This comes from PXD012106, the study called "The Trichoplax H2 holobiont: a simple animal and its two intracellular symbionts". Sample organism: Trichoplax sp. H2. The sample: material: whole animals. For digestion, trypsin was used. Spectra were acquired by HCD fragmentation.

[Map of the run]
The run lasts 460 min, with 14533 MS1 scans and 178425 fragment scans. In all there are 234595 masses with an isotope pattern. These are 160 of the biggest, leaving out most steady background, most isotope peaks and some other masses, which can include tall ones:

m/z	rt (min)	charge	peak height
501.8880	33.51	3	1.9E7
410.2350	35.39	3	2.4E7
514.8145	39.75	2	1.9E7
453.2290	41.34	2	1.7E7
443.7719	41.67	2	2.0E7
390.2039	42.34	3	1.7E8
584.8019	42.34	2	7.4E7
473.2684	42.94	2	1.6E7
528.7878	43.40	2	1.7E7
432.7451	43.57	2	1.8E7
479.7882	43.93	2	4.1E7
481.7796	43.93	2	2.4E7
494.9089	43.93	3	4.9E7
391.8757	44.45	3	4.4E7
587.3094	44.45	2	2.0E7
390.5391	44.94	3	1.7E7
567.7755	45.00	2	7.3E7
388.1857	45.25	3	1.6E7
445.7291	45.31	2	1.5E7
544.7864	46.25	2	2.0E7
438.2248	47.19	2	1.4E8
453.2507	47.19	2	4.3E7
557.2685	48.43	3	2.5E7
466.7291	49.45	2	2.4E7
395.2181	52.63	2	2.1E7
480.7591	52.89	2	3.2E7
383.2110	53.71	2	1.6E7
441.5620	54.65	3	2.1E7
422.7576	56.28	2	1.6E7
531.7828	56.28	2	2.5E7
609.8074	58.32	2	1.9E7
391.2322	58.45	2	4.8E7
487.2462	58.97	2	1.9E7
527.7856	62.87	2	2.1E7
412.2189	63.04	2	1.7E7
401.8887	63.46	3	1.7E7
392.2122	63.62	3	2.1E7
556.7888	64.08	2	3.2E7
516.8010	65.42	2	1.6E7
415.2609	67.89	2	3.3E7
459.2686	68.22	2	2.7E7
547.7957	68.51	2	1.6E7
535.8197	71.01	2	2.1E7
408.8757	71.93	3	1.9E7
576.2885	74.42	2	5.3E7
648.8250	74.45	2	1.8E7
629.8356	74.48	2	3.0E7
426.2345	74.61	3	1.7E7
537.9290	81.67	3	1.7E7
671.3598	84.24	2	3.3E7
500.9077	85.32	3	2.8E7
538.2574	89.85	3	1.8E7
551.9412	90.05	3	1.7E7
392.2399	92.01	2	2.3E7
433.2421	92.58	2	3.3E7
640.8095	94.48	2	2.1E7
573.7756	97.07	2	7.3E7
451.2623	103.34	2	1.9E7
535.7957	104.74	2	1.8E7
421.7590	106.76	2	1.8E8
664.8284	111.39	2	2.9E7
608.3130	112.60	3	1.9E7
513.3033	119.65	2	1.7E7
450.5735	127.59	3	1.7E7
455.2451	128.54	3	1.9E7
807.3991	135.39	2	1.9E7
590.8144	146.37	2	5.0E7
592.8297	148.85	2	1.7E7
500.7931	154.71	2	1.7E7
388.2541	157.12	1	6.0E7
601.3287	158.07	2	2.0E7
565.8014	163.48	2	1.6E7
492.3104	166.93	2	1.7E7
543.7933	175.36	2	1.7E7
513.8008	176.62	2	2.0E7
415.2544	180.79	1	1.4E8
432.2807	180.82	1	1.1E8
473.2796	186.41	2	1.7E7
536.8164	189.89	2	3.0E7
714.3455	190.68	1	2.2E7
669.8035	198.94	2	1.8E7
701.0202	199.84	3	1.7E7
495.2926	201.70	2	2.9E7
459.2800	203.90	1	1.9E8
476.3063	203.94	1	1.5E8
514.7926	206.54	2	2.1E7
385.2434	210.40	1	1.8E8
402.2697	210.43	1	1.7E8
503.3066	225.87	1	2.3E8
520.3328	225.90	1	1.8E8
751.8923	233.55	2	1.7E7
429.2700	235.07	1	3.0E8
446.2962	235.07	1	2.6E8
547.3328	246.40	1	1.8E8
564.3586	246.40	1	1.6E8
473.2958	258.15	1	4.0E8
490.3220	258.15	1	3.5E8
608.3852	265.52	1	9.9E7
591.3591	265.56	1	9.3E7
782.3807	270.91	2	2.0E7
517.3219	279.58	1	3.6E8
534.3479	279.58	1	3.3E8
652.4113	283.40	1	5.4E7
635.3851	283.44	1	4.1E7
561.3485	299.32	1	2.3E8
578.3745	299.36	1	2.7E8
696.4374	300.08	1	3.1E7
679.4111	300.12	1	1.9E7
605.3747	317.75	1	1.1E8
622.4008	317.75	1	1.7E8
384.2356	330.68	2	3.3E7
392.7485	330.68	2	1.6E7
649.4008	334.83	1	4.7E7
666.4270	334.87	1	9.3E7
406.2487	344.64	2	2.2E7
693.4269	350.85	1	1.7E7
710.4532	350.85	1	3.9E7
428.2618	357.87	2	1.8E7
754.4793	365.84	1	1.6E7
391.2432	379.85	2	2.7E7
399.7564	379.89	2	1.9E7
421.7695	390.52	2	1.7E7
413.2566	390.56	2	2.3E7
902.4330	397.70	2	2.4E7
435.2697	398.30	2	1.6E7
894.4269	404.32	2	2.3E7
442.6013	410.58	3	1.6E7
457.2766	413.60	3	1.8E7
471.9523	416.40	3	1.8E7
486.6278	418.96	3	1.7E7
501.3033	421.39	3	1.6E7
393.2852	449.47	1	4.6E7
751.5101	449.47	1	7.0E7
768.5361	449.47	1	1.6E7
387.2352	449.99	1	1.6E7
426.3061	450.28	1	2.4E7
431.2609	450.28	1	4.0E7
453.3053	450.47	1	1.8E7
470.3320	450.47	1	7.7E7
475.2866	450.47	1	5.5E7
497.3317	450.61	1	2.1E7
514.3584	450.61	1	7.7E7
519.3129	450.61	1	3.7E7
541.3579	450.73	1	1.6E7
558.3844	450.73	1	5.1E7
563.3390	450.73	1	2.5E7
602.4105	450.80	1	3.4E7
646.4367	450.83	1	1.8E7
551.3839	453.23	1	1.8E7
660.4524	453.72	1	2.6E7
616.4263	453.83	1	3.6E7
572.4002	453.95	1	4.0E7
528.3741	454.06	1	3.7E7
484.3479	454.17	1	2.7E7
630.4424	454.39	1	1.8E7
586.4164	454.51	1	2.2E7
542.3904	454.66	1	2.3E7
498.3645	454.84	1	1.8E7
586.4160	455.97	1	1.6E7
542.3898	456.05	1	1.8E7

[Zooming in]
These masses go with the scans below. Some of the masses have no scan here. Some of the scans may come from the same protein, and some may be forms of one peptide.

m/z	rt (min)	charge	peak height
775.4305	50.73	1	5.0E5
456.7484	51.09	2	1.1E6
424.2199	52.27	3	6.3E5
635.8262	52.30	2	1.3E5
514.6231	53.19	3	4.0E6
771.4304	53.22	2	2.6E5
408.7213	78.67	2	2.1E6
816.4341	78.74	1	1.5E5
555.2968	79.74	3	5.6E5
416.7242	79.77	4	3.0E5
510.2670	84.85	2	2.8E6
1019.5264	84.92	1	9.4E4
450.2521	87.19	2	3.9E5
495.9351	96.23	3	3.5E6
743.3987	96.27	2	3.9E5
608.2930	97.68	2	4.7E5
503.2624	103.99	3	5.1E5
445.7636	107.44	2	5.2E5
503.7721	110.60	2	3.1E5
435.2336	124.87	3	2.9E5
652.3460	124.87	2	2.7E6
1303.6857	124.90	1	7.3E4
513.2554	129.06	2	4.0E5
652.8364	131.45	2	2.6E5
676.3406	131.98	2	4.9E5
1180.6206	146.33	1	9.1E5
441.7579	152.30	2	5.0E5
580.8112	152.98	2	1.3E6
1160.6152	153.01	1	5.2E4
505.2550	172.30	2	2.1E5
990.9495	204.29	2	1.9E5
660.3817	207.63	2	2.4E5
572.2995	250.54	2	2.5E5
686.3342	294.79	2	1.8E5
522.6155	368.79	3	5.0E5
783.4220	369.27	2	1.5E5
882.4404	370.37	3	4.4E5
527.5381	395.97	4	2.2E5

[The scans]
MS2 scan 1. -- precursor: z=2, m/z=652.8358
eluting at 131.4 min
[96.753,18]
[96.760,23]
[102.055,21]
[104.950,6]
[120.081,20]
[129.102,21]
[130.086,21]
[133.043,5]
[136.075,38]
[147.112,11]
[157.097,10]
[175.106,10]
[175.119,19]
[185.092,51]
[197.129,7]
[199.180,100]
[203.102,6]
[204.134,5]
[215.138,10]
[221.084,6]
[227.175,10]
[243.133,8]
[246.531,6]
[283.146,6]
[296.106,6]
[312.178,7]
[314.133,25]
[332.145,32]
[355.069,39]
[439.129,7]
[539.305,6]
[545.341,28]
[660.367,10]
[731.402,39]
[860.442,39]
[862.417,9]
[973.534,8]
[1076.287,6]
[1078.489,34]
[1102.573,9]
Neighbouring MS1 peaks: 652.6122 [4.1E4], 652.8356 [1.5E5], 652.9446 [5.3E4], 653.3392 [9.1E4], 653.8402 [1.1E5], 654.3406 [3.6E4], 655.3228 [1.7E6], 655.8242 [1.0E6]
Annotation:
m/z 175.119: y1 +R
m/z 545.341: y5
m/z 660.367: y6 +N[+0.9840]
m/z 731.402: y7 +A
m/z 860.442: y8 +E
m/z 973.534: y9 +I
m/z 1102.573: y10 +E
m/z 203.102: b2 +TT
m/z 332.145: b3 +E
m/z 185.092: b2-H2O
m/z 314.133: b3-H2O
m/z 175.106: a2
m/z 102.055: Imm-E
Ranking: {"TTEIEAN[+0.9840]SIAVR": 0.99}

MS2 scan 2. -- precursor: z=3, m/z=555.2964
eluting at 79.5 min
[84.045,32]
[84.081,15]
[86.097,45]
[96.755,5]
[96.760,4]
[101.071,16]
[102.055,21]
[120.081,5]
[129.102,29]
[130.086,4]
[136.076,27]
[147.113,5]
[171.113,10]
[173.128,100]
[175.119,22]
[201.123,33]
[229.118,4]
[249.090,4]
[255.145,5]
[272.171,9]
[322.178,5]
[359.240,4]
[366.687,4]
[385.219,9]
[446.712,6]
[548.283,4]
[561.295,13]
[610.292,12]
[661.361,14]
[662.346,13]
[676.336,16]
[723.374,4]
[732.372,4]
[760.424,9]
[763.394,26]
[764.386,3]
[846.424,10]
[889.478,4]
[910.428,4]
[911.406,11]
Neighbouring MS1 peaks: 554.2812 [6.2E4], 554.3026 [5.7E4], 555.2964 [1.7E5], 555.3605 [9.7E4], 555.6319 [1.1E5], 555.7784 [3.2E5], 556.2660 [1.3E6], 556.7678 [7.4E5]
Annotation:
m/z 175.119: y1 +R
m/z 661.361: y5
m/z 760.424: y6 +V
m/z 889.478: y7 +E
m/z 385.219: b3 +RLD
m/z 548.283: b4 +Y
m/z 676.336: b5 +Q
m/z 322.178: y5-H2O++
m/z 84.045: Imm-E-H2O
m/z 84.081: Imm-K-NH3
m/z 86.097: Imm-L/I
m/z 101.071: Imm-Q
m/z 102.055: Imm-E
m/z 136.076: Imm-Y
Ranking: {"RLDYQVEVEQTKR": 0.99}
Probably co-isolated: SIM[+15.9949]TTSDIAR, 2+, precursor 555.78. Ions: b2 201.123, y3 359.240, y5 561.295, y6 662.346, y7 763.394, y8 910.428

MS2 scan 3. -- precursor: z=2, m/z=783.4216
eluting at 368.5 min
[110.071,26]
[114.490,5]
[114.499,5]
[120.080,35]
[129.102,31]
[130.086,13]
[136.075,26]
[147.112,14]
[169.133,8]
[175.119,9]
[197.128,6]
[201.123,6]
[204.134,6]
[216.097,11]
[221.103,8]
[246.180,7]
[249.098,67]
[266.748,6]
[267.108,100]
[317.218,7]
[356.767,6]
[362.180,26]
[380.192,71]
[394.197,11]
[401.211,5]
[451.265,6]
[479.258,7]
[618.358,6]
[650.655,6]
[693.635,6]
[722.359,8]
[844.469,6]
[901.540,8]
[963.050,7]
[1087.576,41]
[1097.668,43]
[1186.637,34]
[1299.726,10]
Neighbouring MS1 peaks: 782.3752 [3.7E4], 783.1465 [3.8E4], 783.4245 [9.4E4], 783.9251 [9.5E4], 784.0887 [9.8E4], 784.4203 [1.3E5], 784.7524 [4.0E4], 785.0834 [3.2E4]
Annotation:
m/z 147.112: y1 +K
m/z 246.180: y2 +V
m/z 844.469: y7
m/z 1087.576: y9 +GW
m/z 1186.637: y10 +V
m/z 1299.726: y11 +I
m/z 267.108: b2 +EH
m/z 380.192: b3 +I
m/z 479.258: b4 +V
m/z 722.359: b6 +GW
m/z 129.102: y1-H2O
m/z 130.086: y1-NH3
m/z 249.098: b2-H2O
m/z 362.180: b3-H2O
m/z 451.265: a4
m/z 110.071: Imm-H
Ranking: {"EHIVGWLEQEVVK": 0.99}

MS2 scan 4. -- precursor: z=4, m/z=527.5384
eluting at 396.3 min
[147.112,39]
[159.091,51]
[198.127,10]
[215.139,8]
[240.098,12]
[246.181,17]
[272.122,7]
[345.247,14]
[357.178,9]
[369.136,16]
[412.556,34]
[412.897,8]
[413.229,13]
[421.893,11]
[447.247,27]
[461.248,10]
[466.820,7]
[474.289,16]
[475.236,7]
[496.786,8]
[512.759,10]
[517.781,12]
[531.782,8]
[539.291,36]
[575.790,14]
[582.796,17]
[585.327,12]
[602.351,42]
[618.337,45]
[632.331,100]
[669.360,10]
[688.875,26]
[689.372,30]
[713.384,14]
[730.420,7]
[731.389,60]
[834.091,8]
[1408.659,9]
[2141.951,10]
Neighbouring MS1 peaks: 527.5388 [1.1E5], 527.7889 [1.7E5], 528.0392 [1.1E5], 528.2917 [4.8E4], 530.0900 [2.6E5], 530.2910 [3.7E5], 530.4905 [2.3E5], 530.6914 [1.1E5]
Annotation:
m/z 147.112: y1 +K
m/z 246.181: y2 +V
m/z 345.247: y3 +V
m/z 474.289: y4 +E
m/z 602.351: y5 +Q
m/z 731.389: y6 +E
m/z 461.248: b7++
m/z 539.291: b9++ +VG
m/z 632.331: b10++ +W
m/z 421.893: b10+++
m/z 688.875: b11++ +L
m/z 585.327: y5-NH3
m/z 713.384: y6-H2O
m/z 357.178: internal QEV
m/z 159.091: Imm-W
m/z 689.372: b11++ isotope
Ranking: {"RQEKEHIVGWLEQEVVK": 0.99}

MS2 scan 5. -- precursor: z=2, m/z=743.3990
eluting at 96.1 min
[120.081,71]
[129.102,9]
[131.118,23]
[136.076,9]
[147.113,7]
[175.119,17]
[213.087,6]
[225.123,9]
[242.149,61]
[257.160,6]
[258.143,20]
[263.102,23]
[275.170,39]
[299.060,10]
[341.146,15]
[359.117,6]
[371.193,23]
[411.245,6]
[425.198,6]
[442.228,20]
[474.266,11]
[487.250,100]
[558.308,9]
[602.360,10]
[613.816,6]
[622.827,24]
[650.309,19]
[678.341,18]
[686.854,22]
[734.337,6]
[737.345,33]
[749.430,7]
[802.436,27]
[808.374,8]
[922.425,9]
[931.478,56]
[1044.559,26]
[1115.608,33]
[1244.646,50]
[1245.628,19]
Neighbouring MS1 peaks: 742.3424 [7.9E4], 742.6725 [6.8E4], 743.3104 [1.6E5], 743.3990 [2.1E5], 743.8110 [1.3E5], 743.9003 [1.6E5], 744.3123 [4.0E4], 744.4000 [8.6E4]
Annotation:
m/z 175.119: y1 +R
m/z 474.266: y4 +GIE
m/z 602.360: y5 +K
m/z 802.436: y7 +AE
m/z 931.478: y8 +E
m/z 1044.559: y9 +I
m/z 1115.608: y10 +A
m/z 558.308: y10++
m/z 1244.646: y11 +E
m/z 622.827: y11++
m/z 686.854: y12++ +Q
m/z 242.149: b2 +LQ
m/z 371.193: b3 +E
m/z 442.228: b4 +A
m/z 613.816: y11-H2O++
m/z 678.341: y12-NH3++
m/z 225.123: b2-NH3
m/z 425.198: b4-NH3
m/z 258.143: internal EK
Ranking: {"LQEAIEAEKGIER": 0.99}
Probably co-isolated: GDFDENASYPDQK, 2+, precursor 743.31. Ions: y1 147.113, y2 275.170, y4 487.250, y5 650.309, y6 737.345, y8 922.425

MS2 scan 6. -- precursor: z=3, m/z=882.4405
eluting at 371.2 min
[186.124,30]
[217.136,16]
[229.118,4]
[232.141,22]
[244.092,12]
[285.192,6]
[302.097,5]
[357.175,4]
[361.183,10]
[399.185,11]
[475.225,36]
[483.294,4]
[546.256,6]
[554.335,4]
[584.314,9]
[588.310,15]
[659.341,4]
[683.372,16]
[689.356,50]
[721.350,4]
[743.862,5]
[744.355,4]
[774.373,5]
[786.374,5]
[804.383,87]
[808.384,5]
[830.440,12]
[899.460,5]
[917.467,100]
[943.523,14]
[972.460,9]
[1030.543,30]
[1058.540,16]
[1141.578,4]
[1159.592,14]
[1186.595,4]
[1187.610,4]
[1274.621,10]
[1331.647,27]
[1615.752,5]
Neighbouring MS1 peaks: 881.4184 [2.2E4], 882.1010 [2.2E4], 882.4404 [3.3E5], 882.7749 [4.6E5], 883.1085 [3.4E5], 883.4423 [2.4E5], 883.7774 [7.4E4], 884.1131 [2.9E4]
Annotation:
m/z 232.141: y2 +GR
m/z 361.183: y3 +E
m/z 475.225: y4 +N
m/z 588.310: y5 +L
m/z 689.356: y6 +T
m/z 804.383: y7 +D
m/z 917.467: y8 +L
m/z 1030.543: y9 +I
m/z 1159.592: y10 +E
m/z 1274.621: y11 +D
m/z 1331.647: y12 +G
m/z 285.192: b3 +VGK
m/z 483.294: b5 +PT
m/z 554.335: b6 +A
m/z 683.372: b7 +E
m/z 830.440: b8 +F
m/z 943.523: b9 +L
m/z 1058.540: b10 +D
m/z 743.862: b14++
m/z 1615.752: b15 +E
m/z 808.384: b15++
m/z 786.374: y7-H2O
m/z 899.460: y8-H2O
m/z 1141.578: y10-H2O
m/z 721.350: y13-H2O++
m/z 186.124: internal GK
m/z 229.118: internal LD
m/z 244.092: internal DQ
m/z 302.097: internal GDE
m/z 357.175: internal LDQ
m/z 399.185: internal PTAE
m/z 546.256: internal PTAEF
m/z 659.341: internal PTAEFL
Ranking: {"VGKPTAEFLDQQGDEILDTLNEGR": 0.99}

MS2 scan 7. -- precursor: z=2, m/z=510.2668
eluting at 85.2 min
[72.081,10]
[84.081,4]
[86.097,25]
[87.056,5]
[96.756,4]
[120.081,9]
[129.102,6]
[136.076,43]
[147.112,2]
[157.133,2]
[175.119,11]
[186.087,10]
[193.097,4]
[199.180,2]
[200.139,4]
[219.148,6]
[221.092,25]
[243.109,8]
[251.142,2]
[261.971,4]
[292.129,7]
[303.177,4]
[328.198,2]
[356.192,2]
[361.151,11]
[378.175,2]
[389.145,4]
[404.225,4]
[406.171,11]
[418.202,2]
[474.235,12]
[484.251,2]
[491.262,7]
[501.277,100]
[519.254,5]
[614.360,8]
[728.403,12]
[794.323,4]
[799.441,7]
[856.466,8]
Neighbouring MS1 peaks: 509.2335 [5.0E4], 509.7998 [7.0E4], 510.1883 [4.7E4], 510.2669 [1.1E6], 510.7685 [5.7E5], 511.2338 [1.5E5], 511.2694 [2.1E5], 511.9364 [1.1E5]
Annotation:
m/z 175.119: y1 +R
m/z 404.225: y4 +GTA
m/z 501.277: y5 +P
m/z 251.142: y5++
m/z 614.360: y6 +I
m/z 728.403: y7 +N
m/z 799.441: y8 +A
m/z 856.466: y9 +G
m/z 221.092: b2 +YG
m/z 292.129: b3 +A
m/z 406.171: b4 +N
m/z 519.254: b5 +I
m/z 484.251: y5-NH3
m/z 356.192: y7-NH3++
m/z 389.145: b4-NH3
m/z 193.097: a2
m/z 378.175: a4
m/z 491.262: a5
m/z 186.087: internal AN
m/z 243.109: internal GAN
m/z 86.097: Imm-L/I
m/z 87.056: Imm-N
m/z 136.076: Imm-Y
Ranking: {"YGANIPGTAR": 0.99}

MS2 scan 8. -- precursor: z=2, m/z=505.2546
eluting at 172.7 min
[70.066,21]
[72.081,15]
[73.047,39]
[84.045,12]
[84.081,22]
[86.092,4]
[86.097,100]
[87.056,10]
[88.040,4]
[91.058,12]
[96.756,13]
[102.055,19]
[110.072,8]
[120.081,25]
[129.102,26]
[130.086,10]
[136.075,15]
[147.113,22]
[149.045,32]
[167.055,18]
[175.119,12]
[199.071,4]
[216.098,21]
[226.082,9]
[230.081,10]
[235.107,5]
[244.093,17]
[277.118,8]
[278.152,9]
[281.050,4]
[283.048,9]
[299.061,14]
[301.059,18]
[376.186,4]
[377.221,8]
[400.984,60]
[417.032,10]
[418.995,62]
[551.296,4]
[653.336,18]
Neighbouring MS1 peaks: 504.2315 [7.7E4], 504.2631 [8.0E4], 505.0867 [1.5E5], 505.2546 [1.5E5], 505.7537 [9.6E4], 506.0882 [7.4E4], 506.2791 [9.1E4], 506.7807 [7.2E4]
Annotation:
m/z 147.113: y1 +K
m/z 278.152: y2 +M
m/z 377.221: y3 +V
m/z 653.336: y5 +FE
m/z 244.093: b2 +NE
m/z 129.102: y1-H2O
m/z 130.086: y1-NH3
m/z 226.082: b2-H2O
m/z 87.056: a1
m/z 216.098: a2
m/z 376.186: internal FEV
m/z 72.081: Imm-V
m/z 84.045: Imm-E-H2O
m/z 84.081: Imm-K-NH3
m/z 86.097: Imm-L/I
m/z 102.055: Imm-E
m/z 120.081: Imm-F
Ranking: {"NEIFEVMK": 0.98}

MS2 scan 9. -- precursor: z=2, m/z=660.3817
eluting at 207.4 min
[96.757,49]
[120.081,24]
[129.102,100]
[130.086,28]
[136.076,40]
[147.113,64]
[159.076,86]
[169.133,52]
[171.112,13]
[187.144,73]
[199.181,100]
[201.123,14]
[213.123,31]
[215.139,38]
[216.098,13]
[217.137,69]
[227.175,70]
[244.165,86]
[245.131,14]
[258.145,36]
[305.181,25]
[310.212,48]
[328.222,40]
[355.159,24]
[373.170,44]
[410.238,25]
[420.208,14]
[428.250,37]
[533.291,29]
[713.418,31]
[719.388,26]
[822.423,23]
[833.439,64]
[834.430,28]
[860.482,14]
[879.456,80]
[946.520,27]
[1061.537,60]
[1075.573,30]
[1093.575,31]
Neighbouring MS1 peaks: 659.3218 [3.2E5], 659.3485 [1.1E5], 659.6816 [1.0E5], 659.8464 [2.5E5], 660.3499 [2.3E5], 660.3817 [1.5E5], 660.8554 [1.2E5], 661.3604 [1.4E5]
Annotation:
m/z 147.113: y1 +K
m/z 244.165: y2 +P
m/z 822.423: y8
m/z 879.456: y9 +G
m/z 1093.575: y11 +TI
m/z 227.175: b2 +LL
m/z 328.222: b3 +T
m/z 129.102: y1-H2O
m/z 130.086: y1-NH3
m/z 1075.573: y11-H2O
m/z 310.212: b3-H2O
m/z 199.181: a2
m/z 216.098: internal ASG
m/z 136.076: Imm-Y
Ranking: {"LLTIGYASGSIPK": 0.99}
Probably co-isolated: TGVDLNSVIDSAK, 2+, precursor 659.85. Ions: b2 159.076, b3 258.145, y3 305.181, b4 373.170, y4 420.208, y5 533.291, y7 719.388, y8 833.439, y9 946.520, y10 1061.537

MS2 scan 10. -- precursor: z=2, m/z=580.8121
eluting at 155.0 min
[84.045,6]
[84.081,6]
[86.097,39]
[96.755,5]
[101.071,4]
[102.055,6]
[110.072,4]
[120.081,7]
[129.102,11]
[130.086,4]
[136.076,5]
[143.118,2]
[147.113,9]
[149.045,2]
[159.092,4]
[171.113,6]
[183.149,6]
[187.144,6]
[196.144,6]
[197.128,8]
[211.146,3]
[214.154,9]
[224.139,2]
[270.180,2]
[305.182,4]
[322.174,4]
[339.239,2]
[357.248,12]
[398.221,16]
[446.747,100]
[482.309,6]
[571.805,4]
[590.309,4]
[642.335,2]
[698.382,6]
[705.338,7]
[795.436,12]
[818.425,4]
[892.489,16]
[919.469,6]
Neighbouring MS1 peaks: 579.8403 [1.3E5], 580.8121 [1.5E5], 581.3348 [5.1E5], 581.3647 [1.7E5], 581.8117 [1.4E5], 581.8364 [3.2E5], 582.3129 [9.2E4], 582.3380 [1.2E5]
Annotation:
m/z 147.113: y1 +K
m/z 305.182: y3 +GT
m/z 590.309: y6 +GID
m/z 705.338: y7 +D
m/z 818.425: y8 +L
m/z 919.469: y9 +T
m/z 129.102: y1-H2O
m/z 130.086: y1-NH3
m/z 224.139: b2-H2O
m/z 101.071: a1
m/z 214.154: a2
m/z 571.805: precursor-H2O++
m/z 84.045: Imm-Q-NH3
m/z 84.081: Imm-K-NH3
m/z 86.097: Imm-L/I
Ranking: {"QITLDGIDGTK": 0.99}
Probably co-isolated: IGVPPSEPLPR, 2+, precursor 581.33. Ions: b2 171.113, b3 270.180, y4 482.309, y6 698.382, y7 795.436, y8 892.489

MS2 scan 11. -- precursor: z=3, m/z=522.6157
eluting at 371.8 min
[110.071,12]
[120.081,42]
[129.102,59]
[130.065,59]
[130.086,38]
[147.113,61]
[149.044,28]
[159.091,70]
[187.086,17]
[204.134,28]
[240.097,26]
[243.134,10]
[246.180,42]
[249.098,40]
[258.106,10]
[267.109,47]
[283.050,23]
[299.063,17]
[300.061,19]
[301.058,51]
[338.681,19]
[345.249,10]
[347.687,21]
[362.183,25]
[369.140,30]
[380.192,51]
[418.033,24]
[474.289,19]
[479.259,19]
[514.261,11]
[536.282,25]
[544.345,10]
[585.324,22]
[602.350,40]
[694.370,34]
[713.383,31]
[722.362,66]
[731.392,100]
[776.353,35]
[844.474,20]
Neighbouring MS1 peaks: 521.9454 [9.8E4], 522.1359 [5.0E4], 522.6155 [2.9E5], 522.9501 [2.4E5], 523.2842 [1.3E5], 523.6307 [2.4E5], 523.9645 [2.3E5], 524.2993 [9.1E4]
The same neutral mass as scan 3, in a different charge state, but 3 min later. The peaks in common include that scan's b2, b3, b4, b6, y1, y2 and y7.
Annotation:
m/z 147.113: y1 +K
m/z 246.180: y2 +V
m/z 345.249: y3 +V
m/z 474.289: y4 +E
m/z 602.350: y5 +Q
m/z 731.392: y6 +E
m/z 844.474: y7 +L
m/z 267.109: b2 +EH
m/z 380.192: b3 +I
m/z 479.259: b4 +V
m/z 536.282: b5 +G
m/z 722.362: b6 +W
m/z 129.102: y1-H2O
m/z 130.086: y1-NH3
m/z 585.324: y5-NH3
m/z 713.383: y6-H2O
m/z 249.098: b2-H2O
m/z 362.183: b3-H2O
m/z 694.370: a6
m/z 240.097: internal EQ-H2O
m/z 243.134: internal LE
m/z 258.106: internal EQ
m/z 110.071: Imm-H
m/z 159.091: Imm-W
Ranking: {"EHIVGWLEQEVVK": 0.99}

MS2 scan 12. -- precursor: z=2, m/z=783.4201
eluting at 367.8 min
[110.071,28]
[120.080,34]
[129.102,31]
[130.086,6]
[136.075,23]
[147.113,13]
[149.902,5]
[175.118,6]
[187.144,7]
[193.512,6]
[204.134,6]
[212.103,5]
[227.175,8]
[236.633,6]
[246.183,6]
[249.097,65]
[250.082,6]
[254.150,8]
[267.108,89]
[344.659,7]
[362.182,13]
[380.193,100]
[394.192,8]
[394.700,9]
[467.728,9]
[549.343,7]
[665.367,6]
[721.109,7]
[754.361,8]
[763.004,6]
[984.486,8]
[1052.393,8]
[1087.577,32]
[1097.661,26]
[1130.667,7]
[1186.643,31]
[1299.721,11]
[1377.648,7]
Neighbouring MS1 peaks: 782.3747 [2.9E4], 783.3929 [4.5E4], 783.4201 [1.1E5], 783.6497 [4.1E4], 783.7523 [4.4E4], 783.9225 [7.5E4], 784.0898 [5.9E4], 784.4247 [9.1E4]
The same neutral mass as scan 11, at another charge, but 4 min earlier. Recurring here: scan 11's b2, b3, y1 and y2.
Annotation:
m/z 147.113: y1 +K
m/z 246.183: y2 +V
m/z 1087.577: y9
m/z 1186.643: y10 +V
m/z 1299.721: y11 +I
m/z 267.108: b2 +EH
m/z 380.193: b3 +I
m/z 129.102: y1-H2O
m/z 130.086: y1-NH3
m/z 249.097: b2-H2O
m/z 362.182: b3-H2O
m/z 110.071: Imm-H
Ranking: {"EHIVGWLEQEVVK": 0.90}

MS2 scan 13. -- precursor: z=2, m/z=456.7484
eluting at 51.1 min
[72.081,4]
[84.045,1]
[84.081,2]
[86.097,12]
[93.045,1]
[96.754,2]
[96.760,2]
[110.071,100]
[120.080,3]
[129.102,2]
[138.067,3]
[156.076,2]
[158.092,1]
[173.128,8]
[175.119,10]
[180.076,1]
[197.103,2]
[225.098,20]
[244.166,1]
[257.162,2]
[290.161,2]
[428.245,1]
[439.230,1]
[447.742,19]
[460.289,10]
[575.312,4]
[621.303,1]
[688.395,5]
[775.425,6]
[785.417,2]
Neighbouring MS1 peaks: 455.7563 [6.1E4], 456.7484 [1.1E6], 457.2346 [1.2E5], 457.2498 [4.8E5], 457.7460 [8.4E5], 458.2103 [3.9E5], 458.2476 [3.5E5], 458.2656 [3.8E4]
Annotation:
m/z 175.119: y1 +R
m/z 460.289: y4 +SVV
m/z 575.312: y5 +D
m/z 688.395: y6 +I
m/z 775.425: y7 +S
m/z 225.098: b2 +HS
m/z 158.092: y1-NH3
m/z 257.162: y2-NH3
m/z 621.303: b6-H2O
m/z 197.103: a2
m/z 447.742: precursor-H2O++
m/z 72.081: Imm-V
m/z 86.097: Imm-L/I
m/z 110.071: Imm-H
Ranking: {"HSIDSVVR": 0.99}

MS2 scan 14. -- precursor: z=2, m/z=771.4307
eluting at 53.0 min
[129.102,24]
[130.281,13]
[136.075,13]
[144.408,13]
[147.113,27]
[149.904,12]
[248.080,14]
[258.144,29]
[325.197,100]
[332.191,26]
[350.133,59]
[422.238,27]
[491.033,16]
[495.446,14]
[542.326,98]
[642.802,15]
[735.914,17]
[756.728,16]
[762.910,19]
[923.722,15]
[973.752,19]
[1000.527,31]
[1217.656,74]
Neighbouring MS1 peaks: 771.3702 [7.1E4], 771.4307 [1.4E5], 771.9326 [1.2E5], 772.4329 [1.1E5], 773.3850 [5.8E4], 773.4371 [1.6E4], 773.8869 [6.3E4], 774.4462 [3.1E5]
Annotation:
m/z 147.113: y1 +K
m/z 332.191: y3 +GQ
m/z 542.326: y5 +PL
m/z 1217.656: y11
m/z 735.914: y13++ +PR
m/z 325.197: b3 +APR
m/z 1000.527: b9
m/z 129.102: y1-H2O
m/z 258.144: y2-NH3
m/z 762.910: precursor-NH3++
Ranking: {"APRPPPQQQPLGQK": 0.90}

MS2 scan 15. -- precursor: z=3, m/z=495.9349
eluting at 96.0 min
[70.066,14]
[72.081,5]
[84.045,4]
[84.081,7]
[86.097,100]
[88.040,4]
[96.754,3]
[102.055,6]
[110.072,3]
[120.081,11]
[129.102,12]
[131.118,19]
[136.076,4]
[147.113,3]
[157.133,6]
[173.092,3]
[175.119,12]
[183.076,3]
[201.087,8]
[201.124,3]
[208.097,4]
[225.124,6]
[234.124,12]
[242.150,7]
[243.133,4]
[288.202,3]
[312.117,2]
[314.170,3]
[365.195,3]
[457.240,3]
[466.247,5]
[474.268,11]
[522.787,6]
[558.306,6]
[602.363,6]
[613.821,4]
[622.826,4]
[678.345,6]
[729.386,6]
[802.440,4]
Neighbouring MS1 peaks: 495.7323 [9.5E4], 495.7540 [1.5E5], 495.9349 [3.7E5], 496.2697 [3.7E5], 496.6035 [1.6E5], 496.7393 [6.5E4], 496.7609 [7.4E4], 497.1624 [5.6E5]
The same neutral mass as scan 5, in a different charge state and at about the same time. The peaks in common include scan 5's b2, y1, y4, y5, y7, y10++ and y11++.
Annotation:
m/z 175.119: y1 +R
m/z 474.268: y4 +GIE
m/z 602.363: y5 +K
m/z 802.440: y7 +AE
m/z 466.247: y8++ +E
m/z 522.787: y9++ +I
m/z 558.306: y10++ +A
m/z 622.826: y11++ +E
m/z 242.150: b2 +LQ
m/z 457.240: y4-NH3
m/z 613.821: y11-H2O++
m/z 678.345: y12-NH3++
m/z 225.124: b2-NH3
m/z 173.092: internal EA-CO
m/z 183.076: internal EA-H2O
m/z 201.087: internal EA
m/z 243.133: internal IE
m/z 314.170: internal EAI
m/z 84.045: Imm-E-H2O
m/z 84.081: Imm-K-NH3
m/z 86.097: Imm-L/I
m/z 102.055: Imm-E
Ranking: {"LQEAIEAEKGIER": 0.99}

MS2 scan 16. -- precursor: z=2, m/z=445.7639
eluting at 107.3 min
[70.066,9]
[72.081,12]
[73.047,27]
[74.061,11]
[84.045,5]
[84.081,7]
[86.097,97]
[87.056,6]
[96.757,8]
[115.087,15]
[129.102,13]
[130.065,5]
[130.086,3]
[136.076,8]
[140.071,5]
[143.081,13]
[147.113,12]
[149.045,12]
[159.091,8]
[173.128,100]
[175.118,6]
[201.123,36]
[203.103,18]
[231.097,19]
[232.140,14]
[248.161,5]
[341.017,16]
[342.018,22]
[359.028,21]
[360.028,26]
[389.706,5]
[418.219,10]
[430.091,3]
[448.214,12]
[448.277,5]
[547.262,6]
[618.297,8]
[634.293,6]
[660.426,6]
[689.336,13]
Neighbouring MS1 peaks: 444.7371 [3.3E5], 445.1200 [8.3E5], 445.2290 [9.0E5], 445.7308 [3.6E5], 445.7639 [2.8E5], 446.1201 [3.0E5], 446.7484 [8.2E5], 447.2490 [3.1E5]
Annotation:
m/z 147.113: y1 +K
m/z 248.161: y2 +T
m/z 448.277: y4 +SI
m/z 660.426: y6 +VL
m/z 231.097: b2 +TE
m/z 129.102: y1-H2O
m/z 130.086: y1-NH3
m/z 74.061: a1
m/z 203.103: a2
m/z 72.081: Imm-V
m/z 84.045: Imm-E-H2O
m/z 84.081: Imm-K-NH3
m/z 86.097: Imm-L/I
Ranking: {"TEVLSITK": 0.99}
Probably co-isolated: SLAAEWGR, 2+, precursor 445.23. Ions: y1 175.118, b2 201.123, y2 232.140, y3 418.219, y4 547.262, y5 618.297, y6 689.336

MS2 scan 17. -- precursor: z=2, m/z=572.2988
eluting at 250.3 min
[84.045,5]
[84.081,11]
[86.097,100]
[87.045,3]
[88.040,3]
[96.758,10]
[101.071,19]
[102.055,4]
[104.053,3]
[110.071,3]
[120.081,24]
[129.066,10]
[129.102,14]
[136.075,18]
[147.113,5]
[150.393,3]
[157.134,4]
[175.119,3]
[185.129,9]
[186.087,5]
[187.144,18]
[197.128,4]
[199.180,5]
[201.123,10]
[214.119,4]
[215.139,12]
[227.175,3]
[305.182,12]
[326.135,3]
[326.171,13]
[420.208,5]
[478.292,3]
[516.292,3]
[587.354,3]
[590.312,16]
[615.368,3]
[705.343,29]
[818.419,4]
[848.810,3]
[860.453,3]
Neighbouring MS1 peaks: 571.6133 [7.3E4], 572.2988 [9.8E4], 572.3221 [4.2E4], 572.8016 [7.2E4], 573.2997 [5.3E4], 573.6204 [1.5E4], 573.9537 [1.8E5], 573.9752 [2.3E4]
Compared with scan 10, this peptide measures about 17.03 Da lighter. The peaks in common include that scan's y1, y3, y6, y7 and y8.
Annotation:
m/z 147.113: y1 +K
m/z 305.182: y3 +GT
m/z 420.208: y4 +D
m/z 590.312: y6 +GI
m/z 705.343: y7 +D
m/z 818.419: y8 +L
m/z 326.171: b3 +[-17.0265]-QIT
m/z 129.102: y1-H2O
m/z 84.045: a1
m/z 197.128: a2
m/z 187.144: internal IT-CO
m/z 215.139: internal IT
m/z 84.081: Imm-K-NH3
m/z 86.097: Imm-L/I
m/z 88.040: Imm-D
m/z 101.071: Imm-Q
Ranking: {"[-17.0265]-QITLDGIDGTK": 0.99}

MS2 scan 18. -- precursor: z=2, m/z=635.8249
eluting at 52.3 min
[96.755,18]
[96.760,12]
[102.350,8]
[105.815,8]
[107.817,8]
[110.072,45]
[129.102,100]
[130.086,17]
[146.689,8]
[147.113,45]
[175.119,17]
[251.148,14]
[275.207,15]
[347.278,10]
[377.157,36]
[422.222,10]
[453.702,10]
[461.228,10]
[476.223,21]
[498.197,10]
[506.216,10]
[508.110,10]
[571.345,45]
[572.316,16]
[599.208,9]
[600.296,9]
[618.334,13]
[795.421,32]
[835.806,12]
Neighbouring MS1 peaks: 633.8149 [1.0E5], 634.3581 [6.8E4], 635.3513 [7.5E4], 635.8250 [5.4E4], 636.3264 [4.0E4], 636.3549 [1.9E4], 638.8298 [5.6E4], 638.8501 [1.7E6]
Annotation:
m/z 147.113: y1 +K
m/z 275.207: y2 +K
m/z 795.421: y6
m/z 377.157: b3 +[-17.0265]-QQH
m/z 476.223: b4 +V
m/z 129.102: y1-H2O
m/z 130.086: y1-NH3
m/z 110.072: Imm-H
Ranking: {"[-17.0265]-QQHVYEEVKK": 0.90}

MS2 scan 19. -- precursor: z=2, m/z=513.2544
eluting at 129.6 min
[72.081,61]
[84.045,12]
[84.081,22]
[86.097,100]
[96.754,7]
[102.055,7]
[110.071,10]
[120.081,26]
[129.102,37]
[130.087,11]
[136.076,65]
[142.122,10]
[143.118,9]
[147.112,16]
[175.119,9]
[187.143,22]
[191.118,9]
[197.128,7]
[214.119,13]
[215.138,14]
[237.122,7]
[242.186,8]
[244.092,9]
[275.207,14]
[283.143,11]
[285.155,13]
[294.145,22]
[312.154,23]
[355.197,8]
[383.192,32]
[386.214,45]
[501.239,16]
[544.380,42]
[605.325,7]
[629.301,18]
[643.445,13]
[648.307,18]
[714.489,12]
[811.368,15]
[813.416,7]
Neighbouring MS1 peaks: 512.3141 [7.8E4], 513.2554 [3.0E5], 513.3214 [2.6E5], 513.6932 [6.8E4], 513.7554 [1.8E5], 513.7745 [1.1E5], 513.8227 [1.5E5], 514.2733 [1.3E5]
Compared with scan 8, the neutral mass is about 16.00 Da heavier. Shared peaks include scan 8's b2 and y1. Shifted by that mass: that scan's y2 to 294.145.
Annotation:
m/z 147.112: y1 +K
m/z 294.145: y2 +M[+15.9949]
m/z 244.092: b2 +NE
m/z 129.102: y1-H2O
m/z 130.087: y1-NH3
m/z 605.325: y5-CH4SO
m/z 383.192: y6-NH3++
m/z 72.081: Imm-V
m/z 84.045: Imm-E-H2O
m/z 84.081: Imm-K-NH3
m/z 86.097: Imm-L/I
m/z 102.055: Imm-E
m/z 120.081: Imm-F
Ranking: {"NEIFEVM[+15.9949]K": 0.90}

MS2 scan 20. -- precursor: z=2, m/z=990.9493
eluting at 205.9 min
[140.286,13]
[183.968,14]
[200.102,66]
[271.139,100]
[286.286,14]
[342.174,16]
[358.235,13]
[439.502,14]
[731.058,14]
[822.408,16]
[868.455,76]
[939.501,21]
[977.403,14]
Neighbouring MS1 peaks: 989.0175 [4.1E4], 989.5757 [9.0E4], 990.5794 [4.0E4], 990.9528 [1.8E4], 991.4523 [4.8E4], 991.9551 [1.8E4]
Annotation:
m/z 868.455: y7
m/z 939.501: y8 +A
m/z 200.102: b2 +AQ
m/z 271.139: b3 +A
Ranking: {"AQAYASGDDYAPYNYLAK": 0.60}

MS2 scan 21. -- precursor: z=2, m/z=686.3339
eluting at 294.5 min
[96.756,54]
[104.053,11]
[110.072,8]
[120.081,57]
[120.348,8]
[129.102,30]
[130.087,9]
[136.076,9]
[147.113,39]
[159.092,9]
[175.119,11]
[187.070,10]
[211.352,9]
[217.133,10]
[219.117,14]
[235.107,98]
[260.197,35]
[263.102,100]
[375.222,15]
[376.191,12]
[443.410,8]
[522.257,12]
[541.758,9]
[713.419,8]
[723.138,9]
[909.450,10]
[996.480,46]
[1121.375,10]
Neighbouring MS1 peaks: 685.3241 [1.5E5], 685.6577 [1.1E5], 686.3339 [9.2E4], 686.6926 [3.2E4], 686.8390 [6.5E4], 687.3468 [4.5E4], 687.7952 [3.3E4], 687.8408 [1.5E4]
Annotation:
m/z 147.113: y1 +K
m/z 260.197: y2 +L
m/z 375.222: y3 +D
m/z 909.450: y7
m/z 996.480: y8 +S
m/z 263.102: b2 +DF
m/z 376.191: b3 +L
m/z 129.102: y1-H2O
m/z 130.087: y1-NH3
m/z 235.107: a2
m/z 120.081: Imm-F
Ranking: {"DFLSQC[+57.0215]FVDLK": 0.99}

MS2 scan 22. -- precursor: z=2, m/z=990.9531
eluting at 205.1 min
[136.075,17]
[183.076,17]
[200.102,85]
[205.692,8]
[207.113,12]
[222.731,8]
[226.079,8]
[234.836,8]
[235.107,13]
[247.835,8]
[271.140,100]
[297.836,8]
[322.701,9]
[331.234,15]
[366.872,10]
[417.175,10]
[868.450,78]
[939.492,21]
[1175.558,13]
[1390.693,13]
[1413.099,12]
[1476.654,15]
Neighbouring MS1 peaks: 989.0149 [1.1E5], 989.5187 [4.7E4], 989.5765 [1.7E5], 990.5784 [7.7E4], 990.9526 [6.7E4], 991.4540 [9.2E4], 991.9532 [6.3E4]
Annotation:
m/z 331.234: y3 +LAK
m/z 868.450: y7
m/z 939.492: y8 +A
m/z 1476.654: y13
m/z 200.102: b2 +AQ
m/z 271.140: b3 +A
m/z 183.076: b2-NH3
m/z 417.175: b4-NH3
m/z 207.113: internal AY-CO
m/z 235.107: internal AY
m/z 136.075: Imm-Y
Ranking: {"AQAYASGDDYAPYNYLAK": 0.90}

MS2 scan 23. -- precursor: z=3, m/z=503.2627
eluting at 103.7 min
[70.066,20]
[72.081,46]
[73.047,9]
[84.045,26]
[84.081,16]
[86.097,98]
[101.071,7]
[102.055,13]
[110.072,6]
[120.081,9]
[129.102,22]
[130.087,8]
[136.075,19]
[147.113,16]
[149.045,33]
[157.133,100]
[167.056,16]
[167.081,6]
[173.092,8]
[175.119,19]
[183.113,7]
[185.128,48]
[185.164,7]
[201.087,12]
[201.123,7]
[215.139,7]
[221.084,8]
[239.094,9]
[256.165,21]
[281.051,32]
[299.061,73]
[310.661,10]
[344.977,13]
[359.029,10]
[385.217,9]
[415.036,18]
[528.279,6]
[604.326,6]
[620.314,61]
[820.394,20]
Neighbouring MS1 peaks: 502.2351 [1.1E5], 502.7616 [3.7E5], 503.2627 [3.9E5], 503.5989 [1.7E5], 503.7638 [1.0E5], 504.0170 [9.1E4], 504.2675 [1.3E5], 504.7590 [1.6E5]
Annotation:
m/z 147.113: y1 +K
m/z 604.326: y5
m/z 385.217: b3 +RLD
m/z 129.102: y1-H2O
m/z 130.087: y1-NH3
m/z 72.081: Imm-V
m/z 84.045: Imm-E-H2O
m/z 84.081: Imm-K-NH3
m/z 86.097: Imm-L/I
m/z 101.071: Imm-Q
m/z 102.055: Imm-E
m/z 136.075: Imm-Y
Ranking: {"RLDYQVEVEQTK": 0.90}

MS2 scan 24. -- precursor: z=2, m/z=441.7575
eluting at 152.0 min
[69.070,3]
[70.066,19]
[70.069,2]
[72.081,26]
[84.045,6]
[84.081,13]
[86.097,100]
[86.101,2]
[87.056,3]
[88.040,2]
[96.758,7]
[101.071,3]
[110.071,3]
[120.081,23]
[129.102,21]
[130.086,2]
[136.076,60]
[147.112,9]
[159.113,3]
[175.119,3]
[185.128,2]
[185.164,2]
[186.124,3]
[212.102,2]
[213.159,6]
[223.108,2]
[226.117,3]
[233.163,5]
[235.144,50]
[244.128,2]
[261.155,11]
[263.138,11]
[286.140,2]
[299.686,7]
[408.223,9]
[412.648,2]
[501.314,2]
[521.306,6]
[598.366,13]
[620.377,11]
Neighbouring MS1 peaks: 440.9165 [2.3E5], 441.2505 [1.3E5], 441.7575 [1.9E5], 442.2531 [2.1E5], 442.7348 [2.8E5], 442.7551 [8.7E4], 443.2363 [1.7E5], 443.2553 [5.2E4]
Annotation:
m/z 147.112: y1 +K
m/z 261.155: y2 +N
m/z 408.223: y3 +F
m/z 521.306: y4 +L
m/z 620.377: y5 +V
m/z 263.138: b2 +YV
m/z 129.102: y1-H2O
m/z 130.086: y1-NH3
m/z 244.128: y2-NH3
m/z 235.144: a2
m/z 185.164: internal VL-CO
m/z 213.159: internal VL
m/z 72.081: Imm-V
m/z 84.081: Imm-K-NH3
m/z 86.097: Imm-L/I
m/z 87.056: Imm-N
m/z 120.081: Imm-F
m/z 136.076: Imm-Y
Ranking: {"YVVLFNK": 0.99}

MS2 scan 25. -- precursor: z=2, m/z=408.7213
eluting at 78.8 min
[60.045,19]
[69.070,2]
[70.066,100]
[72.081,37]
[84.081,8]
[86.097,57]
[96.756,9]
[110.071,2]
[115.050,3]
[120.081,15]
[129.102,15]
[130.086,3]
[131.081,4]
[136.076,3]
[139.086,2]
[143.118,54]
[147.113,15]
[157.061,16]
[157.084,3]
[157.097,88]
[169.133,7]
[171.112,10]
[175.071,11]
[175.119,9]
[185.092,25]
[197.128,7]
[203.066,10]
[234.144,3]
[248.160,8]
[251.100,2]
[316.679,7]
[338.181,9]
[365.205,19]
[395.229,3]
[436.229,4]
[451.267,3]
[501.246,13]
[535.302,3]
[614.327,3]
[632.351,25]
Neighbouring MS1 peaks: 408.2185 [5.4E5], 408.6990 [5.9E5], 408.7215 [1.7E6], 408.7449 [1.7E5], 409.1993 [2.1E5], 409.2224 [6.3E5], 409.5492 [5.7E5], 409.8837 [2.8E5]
Annotation:
m/z 175.119: y1 +R
m/z 436.229: y3 +NF
m/z 535.302: y4 +V
m/z 632.351: y5 +P
m/z 316.679: y5++
m/z 365.205: y6++ +P
m/z 185.092: b2 +SP
m/z 60.045: a1
m/z 157.097: a2
m/z 169.133: internal PV-CO
m/z 197.128: internal PV
m/z 70.066: Imm-P
m/z 72.081: Imm-V
m/z 120.081: Imm-F
Ranking: {"SPPVNFR": 0.98}

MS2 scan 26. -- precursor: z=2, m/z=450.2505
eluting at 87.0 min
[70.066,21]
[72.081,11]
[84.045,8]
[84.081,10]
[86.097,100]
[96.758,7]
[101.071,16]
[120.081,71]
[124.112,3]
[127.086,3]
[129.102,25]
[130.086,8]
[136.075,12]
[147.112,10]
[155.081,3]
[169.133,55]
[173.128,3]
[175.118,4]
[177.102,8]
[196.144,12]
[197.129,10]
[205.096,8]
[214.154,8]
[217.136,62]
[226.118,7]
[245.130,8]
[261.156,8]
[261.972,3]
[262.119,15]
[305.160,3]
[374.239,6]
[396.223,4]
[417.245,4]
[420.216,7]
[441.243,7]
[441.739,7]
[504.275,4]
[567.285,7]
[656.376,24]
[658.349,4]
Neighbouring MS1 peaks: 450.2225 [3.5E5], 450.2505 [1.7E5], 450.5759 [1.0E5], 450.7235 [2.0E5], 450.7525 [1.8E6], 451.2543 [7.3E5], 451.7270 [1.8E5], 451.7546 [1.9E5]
Annotation:
m/z 175.118: y1 +R
m/z 417.245: y3 +EL
m/z 504.275: y4 +S
m/z 658.349: y6 +GP
m/z 396.223: b4
m/z 101.071: a1
m/z 214.154: a2
m/z 441.243: precursor-H2O++
m/z 441.739: precursor-NH3++
m/z 70.066: Imm-P
m/z 84.045: Imm-E-H2O
m/z 86.097: Imm-L/I
Ranking: {"QLGPSELR": 0.98}

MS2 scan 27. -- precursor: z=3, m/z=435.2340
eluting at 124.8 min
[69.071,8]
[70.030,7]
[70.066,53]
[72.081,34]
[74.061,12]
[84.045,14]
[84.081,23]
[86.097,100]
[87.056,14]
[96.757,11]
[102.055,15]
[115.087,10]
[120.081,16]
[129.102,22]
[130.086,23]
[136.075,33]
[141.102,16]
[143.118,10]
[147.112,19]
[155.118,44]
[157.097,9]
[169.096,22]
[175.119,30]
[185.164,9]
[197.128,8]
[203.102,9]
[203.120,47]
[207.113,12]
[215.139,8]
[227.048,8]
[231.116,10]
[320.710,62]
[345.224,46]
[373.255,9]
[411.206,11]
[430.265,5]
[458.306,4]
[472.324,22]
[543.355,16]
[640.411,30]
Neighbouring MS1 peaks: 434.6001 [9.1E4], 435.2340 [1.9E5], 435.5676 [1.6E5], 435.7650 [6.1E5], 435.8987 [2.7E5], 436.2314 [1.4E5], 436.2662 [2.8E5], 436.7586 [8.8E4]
Annotation:
m/z 175.119: y1 +R
m/z 345.224: y3 +AV
m/z 458.306: y4 +I
m/z 203.102: b2 +TT
m/z 74.061: a1
m/z 72.081: Imm-V
m/z 84.045: Imm-E-H2O
m/z 86.097: Imm-L/I
m/z 87.056: Imm-N
m/z 102.055: Imm-E
Ranking: {"TTEIEANSIAVR": 0.90}

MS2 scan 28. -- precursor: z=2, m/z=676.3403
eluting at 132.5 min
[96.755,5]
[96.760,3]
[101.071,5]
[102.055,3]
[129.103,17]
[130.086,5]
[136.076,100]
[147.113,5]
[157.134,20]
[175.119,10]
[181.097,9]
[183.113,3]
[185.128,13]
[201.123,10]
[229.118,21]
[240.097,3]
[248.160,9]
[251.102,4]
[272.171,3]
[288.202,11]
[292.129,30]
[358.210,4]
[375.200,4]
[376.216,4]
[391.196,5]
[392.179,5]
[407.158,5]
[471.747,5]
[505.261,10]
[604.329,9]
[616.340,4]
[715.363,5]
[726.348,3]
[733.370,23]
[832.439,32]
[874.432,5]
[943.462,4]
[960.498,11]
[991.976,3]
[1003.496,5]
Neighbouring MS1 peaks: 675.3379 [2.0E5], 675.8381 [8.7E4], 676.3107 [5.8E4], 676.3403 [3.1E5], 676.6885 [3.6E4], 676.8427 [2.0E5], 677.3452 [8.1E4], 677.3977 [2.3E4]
Against scan 23, the neutral mass is about 156.10 Da lighter. Recurring here: scan 23's y1 and y5. Shifted by that mass: that scan's b3 to 229.118 (b2 here).
Annotation:
m/z 147.113: y1 +K
m/z 248.160: y2 +T
m/z 376.216: y3 +Q
m/z 505.261: y4 +E
m/z 604.329: y5 +V
m/z 733.370: y6 +E
m/z 832.439: y7 +V
m/z 960.498: y8 +Q
m/z 229.118: b2 +LD
m/z 392.179: b3 +Y
m/z 129.103: y1-H2O
m/z 130.086: y1-NH3
m/z 358.210: y3-H2O
m/z 715.363: y6-H2O
m/z 471.747: y8-H2O++
m/z 201.123: a2
m/z 292.129: internal YQ
m/z 391.196: internal YQV
m/z 407.158: internal DYQ
m/z 101.071: Imm-Q
m/z 102.055: Imm-E
m/z 136.076: Imm-Y
Ranking: {"LDYQVEVEQTK": 0.99}

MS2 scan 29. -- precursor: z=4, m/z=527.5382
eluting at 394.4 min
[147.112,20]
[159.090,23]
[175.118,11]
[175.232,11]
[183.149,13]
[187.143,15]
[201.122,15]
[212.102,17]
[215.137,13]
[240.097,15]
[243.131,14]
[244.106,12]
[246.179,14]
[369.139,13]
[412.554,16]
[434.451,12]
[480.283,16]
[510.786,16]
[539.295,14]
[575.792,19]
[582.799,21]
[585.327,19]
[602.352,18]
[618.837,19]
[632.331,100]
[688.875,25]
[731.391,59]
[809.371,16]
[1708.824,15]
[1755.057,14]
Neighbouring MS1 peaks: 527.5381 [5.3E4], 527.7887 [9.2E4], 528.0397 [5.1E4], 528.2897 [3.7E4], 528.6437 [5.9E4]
Same precursor as scan 4, but 2 min earlier. The peaks in common include that scan's b9++, b10++, b11++, y1, y2, y5 and y6.
Annotation:
m/z 147.112: y1 +K
m/z 246.179: y2 +V
m/z 602.352: y5 +QEV
m/z 731.391: y6 +E
m/z 510.786: b8++
m/z 539.295: b9++ +G
m/z 632.331: b10++ +W
m/z 688.875: b11++ +L
m/z 585.327: y5-NH3
m/z 215.137: internal LE-CO
m/z 243.131: internal LE
m/z 244.106: internal GW
m/z 159.090: Imm-W
Ranking: {"RQEKEHIVGWLEQEVVK": 0.90}

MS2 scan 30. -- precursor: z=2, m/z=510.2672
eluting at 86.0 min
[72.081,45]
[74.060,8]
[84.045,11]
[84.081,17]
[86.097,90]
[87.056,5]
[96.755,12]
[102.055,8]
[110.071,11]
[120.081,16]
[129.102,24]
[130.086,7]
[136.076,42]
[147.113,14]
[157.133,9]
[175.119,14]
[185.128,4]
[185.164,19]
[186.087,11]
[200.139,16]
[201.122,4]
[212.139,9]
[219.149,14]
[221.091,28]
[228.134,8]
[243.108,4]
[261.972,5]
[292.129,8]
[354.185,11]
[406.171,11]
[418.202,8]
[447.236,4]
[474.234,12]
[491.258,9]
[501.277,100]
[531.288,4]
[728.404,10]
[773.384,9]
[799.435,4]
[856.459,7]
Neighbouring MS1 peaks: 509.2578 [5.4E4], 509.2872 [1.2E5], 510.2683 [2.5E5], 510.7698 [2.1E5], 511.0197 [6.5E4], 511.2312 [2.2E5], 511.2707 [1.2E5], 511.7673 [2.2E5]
Same precursor as scan 7. Shared peaks include that scan's b2, b3, b4, y1, y5, y7, y8 and y9.
Annotation:
m/z 175.119: y1 +R
m/z 501.277: y5
m/z 728.404: y7 +NI
m/z 799.435: y8 +A
m/z 856.459: y9 +G
m/z 221.091: b2 +YG
m/z 292.129: b3 +A
m/z 406.171: b4 +N
m/z 186.087: internal AN
m/z 200.139: internal NI-CO
m/z 228.134: internal NI
m/z 243.108: internal GAN
m/z 74.060: Imm-T
m/z 86.097: Imm-L/I
m/z 87.056: Imm-N
m/z 136.076: Imm-Y
Ranking: {"YGANIPGTAR": 0.99}

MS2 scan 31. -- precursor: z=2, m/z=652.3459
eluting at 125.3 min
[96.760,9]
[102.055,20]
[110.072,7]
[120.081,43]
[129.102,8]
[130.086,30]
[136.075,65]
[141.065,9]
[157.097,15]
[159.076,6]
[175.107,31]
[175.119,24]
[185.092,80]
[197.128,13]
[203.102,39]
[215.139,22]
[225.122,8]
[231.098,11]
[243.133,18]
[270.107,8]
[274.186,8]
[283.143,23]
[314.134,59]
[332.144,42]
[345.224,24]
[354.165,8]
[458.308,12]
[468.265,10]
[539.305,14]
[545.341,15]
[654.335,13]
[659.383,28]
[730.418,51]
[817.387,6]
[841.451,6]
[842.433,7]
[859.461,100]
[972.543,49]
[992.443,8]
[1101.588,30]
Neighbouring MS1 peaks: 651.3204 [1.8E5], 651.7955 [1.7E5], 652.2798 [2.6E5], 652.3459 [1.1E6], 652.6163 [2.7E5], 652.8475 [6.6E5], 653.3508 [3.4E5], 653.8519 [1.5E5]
The same neutral mass as scan 27, at another charge. Recurring here: that scan's b2, y1, y3 and y4.
Annotation:
m/z 175.119: y1 +R
m/z 274.186: y2 +V
m/z 345.224: y3 +A
m/z 458.308: y4 +I
m/z 545.341: y5 +S
m/z 659.383: y6 +N
m/z 730.418: y7 +A
m/z 859.461: y8 +E
m/z 972.543: y9 +I
m/z 1101.588: y10 +E
m/z 203.102: b2 +TT
m/z 332.144: b3 +E
m/z 841.451: y8-H2O
m/z 842.433: y8-NH3
m/z 185.092: b2-H2O
m/z 314.134: b3-H2O
m/z 175.107: a2
m/z 215.139: internal EI-CO
m/z 225.122: internal EI-H2O
m/z 231.098: internal TE
m/z 243.133: internal EI
m/z 102.055: Imm-E
Ranking: {"TTEIEANSIAVR": 0.99}

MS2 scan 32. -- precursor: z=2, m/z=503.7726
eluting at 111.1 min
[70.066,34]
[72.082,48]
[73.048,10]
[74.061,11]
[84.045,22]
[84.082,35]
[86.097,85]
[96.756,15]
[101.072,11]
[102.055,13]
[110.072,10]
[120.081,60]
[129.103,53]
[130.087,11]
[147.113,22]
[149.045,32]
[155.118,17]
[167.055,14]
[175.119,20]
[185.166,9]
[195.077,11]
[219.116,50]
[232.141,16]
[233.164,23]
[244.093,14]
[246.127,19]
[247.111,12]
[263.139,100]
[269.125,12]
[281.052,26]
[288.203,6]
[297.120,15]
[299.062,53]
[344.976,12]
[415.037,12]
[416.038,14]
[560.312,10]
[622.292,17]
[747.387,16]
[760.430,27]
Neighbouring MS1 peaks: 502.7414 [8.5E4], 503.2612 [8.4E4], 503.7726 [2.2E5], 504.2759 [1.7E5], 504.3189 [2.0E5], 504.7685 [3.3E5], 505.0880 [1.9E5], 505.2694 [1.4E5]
Annotation:
m/z 175.119: y1 +R
m/z 232.141: y2 +G
m/z 760.430: y7
m/z 247.111: b2 +M[+15.9949]V
m/z 560.312: b5 +SIL
m/z 219.116: a2
m/z 72.082: Imm-V
m/z 74.061: Imm-T
m/z 86.097: Imm-L/I
Ranking: {"M[+15.9949]VSILNTGR": 0.98}

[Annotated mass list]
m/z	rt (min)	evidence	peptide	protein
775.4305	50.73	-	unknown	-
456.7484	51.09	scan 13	HSIDSVVR	Enoyl reductase (ER) domain-containing protein (B3RLZ4)
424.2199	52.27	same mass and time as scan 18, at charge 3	[-17.0265]-QQHVYEEVKK	ATP synthase subunit b (B3RRP7)
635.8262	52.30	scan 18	[-17.0265]-QQHVYEEVKK	ATP synthase subunit b (B3RRP7)
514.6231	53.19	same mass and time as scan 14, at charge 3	APRPPPQQQPLGQK	Uncharacterized protein (B3RXC1)
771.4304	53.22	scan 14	APRPPPQQQPLGQK	Uncharacterized protein (B3RXC1)
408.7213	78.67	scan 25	SPPVNFR	Uncharacterized protein (B3RXC1)
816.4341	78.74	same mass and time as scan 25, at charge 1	SPPVNFR	Uncharacterized protein (B3RXC1)
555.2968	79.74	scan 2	RLDYQVEVEQTKR	ATP synthase subunit b (B3RRP7)
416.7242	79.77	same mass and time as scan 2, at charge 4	RLDYQVEVEQTKR	ATP synthase subunit b (B3RRP7)
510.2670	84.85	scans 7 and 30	YGANIPGTAR	Uncharacterized protein (B3RXC1)
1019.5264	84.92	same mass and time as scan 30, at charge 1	YGANIPGTAR	Uncharacterized protein (B3RXC1)
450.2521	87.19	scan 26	QLGPSELR	Enoyl reductase (ER) domain-containing protein (B3RLZ4)
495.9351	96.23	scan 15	LQEAIEAEKGIER	ATP synthase subunit b (B3RRP7)
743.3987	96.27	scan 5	LQEAIEAEKGIER	ATP synthase subunit b (B3RRP7)
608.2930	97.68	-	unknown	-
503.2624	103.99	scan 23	RLDYQVEVEQTK	ATP synthase subunit b (B3RRP7)
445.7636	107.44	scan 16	TEVLSITK	Enoyl reductase (ER) domain-containing protein (B3RLZ4)
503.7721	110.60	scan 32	M[+15.9949]VSILNTGR	Uncharacterized protein (B3RXC1)
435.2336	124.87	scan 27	TTEIEANSIAVR	Uncharacterized protein (B3RXC1)
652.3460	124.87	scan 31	TTEIEANSIAVR	Uncharacterized protein (B3RXC1)
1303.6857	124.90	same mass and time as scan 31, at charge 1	TTEIEANSIAVR	Uncharacterized protein (B3RXC1)
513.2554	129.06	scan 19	NEIFEVM[+15.9949]K	ATP synthase subunit b (B3RRP7)
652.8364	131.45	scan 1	TTEIEAN[+0.9840]SIAVR	Uncharacterized protein (B3RXC1)
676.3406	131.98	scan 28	LDYQVEVEQTK	ATP synthase subunit b (B3RRP7)
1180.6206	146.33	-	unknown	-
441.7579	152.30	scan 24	YVVLFNK	Uncharacterized protein (B3RXC1)
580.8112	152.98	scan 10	QITLDGIDGTK	Uncharacterized protein (B3RXC1)
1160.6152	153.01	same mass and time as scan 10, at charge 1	QITLDGIDGTK	Uncharacterized protein (B3RXC1)
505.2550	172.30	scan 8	NEIFEVMK	ATP synthase subunit b (B3RRP7)
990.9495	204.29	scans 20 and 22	AQAYASGDDYAPYNYLAK	Uncharacterized protein (B3RXC1)
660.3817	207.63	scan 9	LLTIGYASGSIPK	Enoyl reductase (ER) domain-containing protein (B3RLZ4)
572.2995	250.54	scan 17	[-17.0265]-QITLDGIDGTK	Uncharacterized protein (B3RXC1)
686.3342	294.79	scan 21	DFLSQC[+57.0215]FVDLK	ATP synthase subunit b (B3RRP7)
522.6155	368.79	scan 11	EHIVGWLEQEVVK	ATP synthase subunit b (B3RRP7)
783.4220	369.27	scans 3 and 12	EHIVGWLEQEVVK	ATP synthase subunit b (B3RRP7)
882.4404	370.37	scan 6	VGKPTAEFLDQQGDEILDTLNEGR	ATP synthase subunit b (B3RRP7)
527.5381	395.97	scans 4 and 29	RQEKEHIVGWLEQEVVK	ATP synthase subunit b (B3RRP7)

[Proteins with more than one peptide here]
- Scans 1, 7, 10, 14, 17, 22, 24, 25, 27, 30, 31 and 32: 8 peptides of Uncharacterized protein (TRIADDRAFT_56157, B3RXC1, Trichoplax adhaerens). These scans cover residues 121-127, 318-336, 506-523, 559-579, 585-593 and 660-673 of its 715 residues. Scan 20 may belong here too.
- Scans 2, 3, 4, 5, 6, 8, 11, 12, 15, 18, 19, 21, 23, 28 and 29: 10 peptides of ATP synthase subunit b (TRIADDRAFT_63741, B3RRP7, Trichoplax adhaerens). These scans cover residues 112-135, 142-154, 160-167, 182-221 and 230-240 of its 248 residues.
- Scans 9, 13, 16 and 26: 4 peptides of Enoyl reductase (ER) domain-containing protein (TRIADDRAFT_52177, B3RLZ4, Trichoplax adhaerens). These scans cover residues 52-59, 227-234, 263-275 and 288-295 of its 336 residues.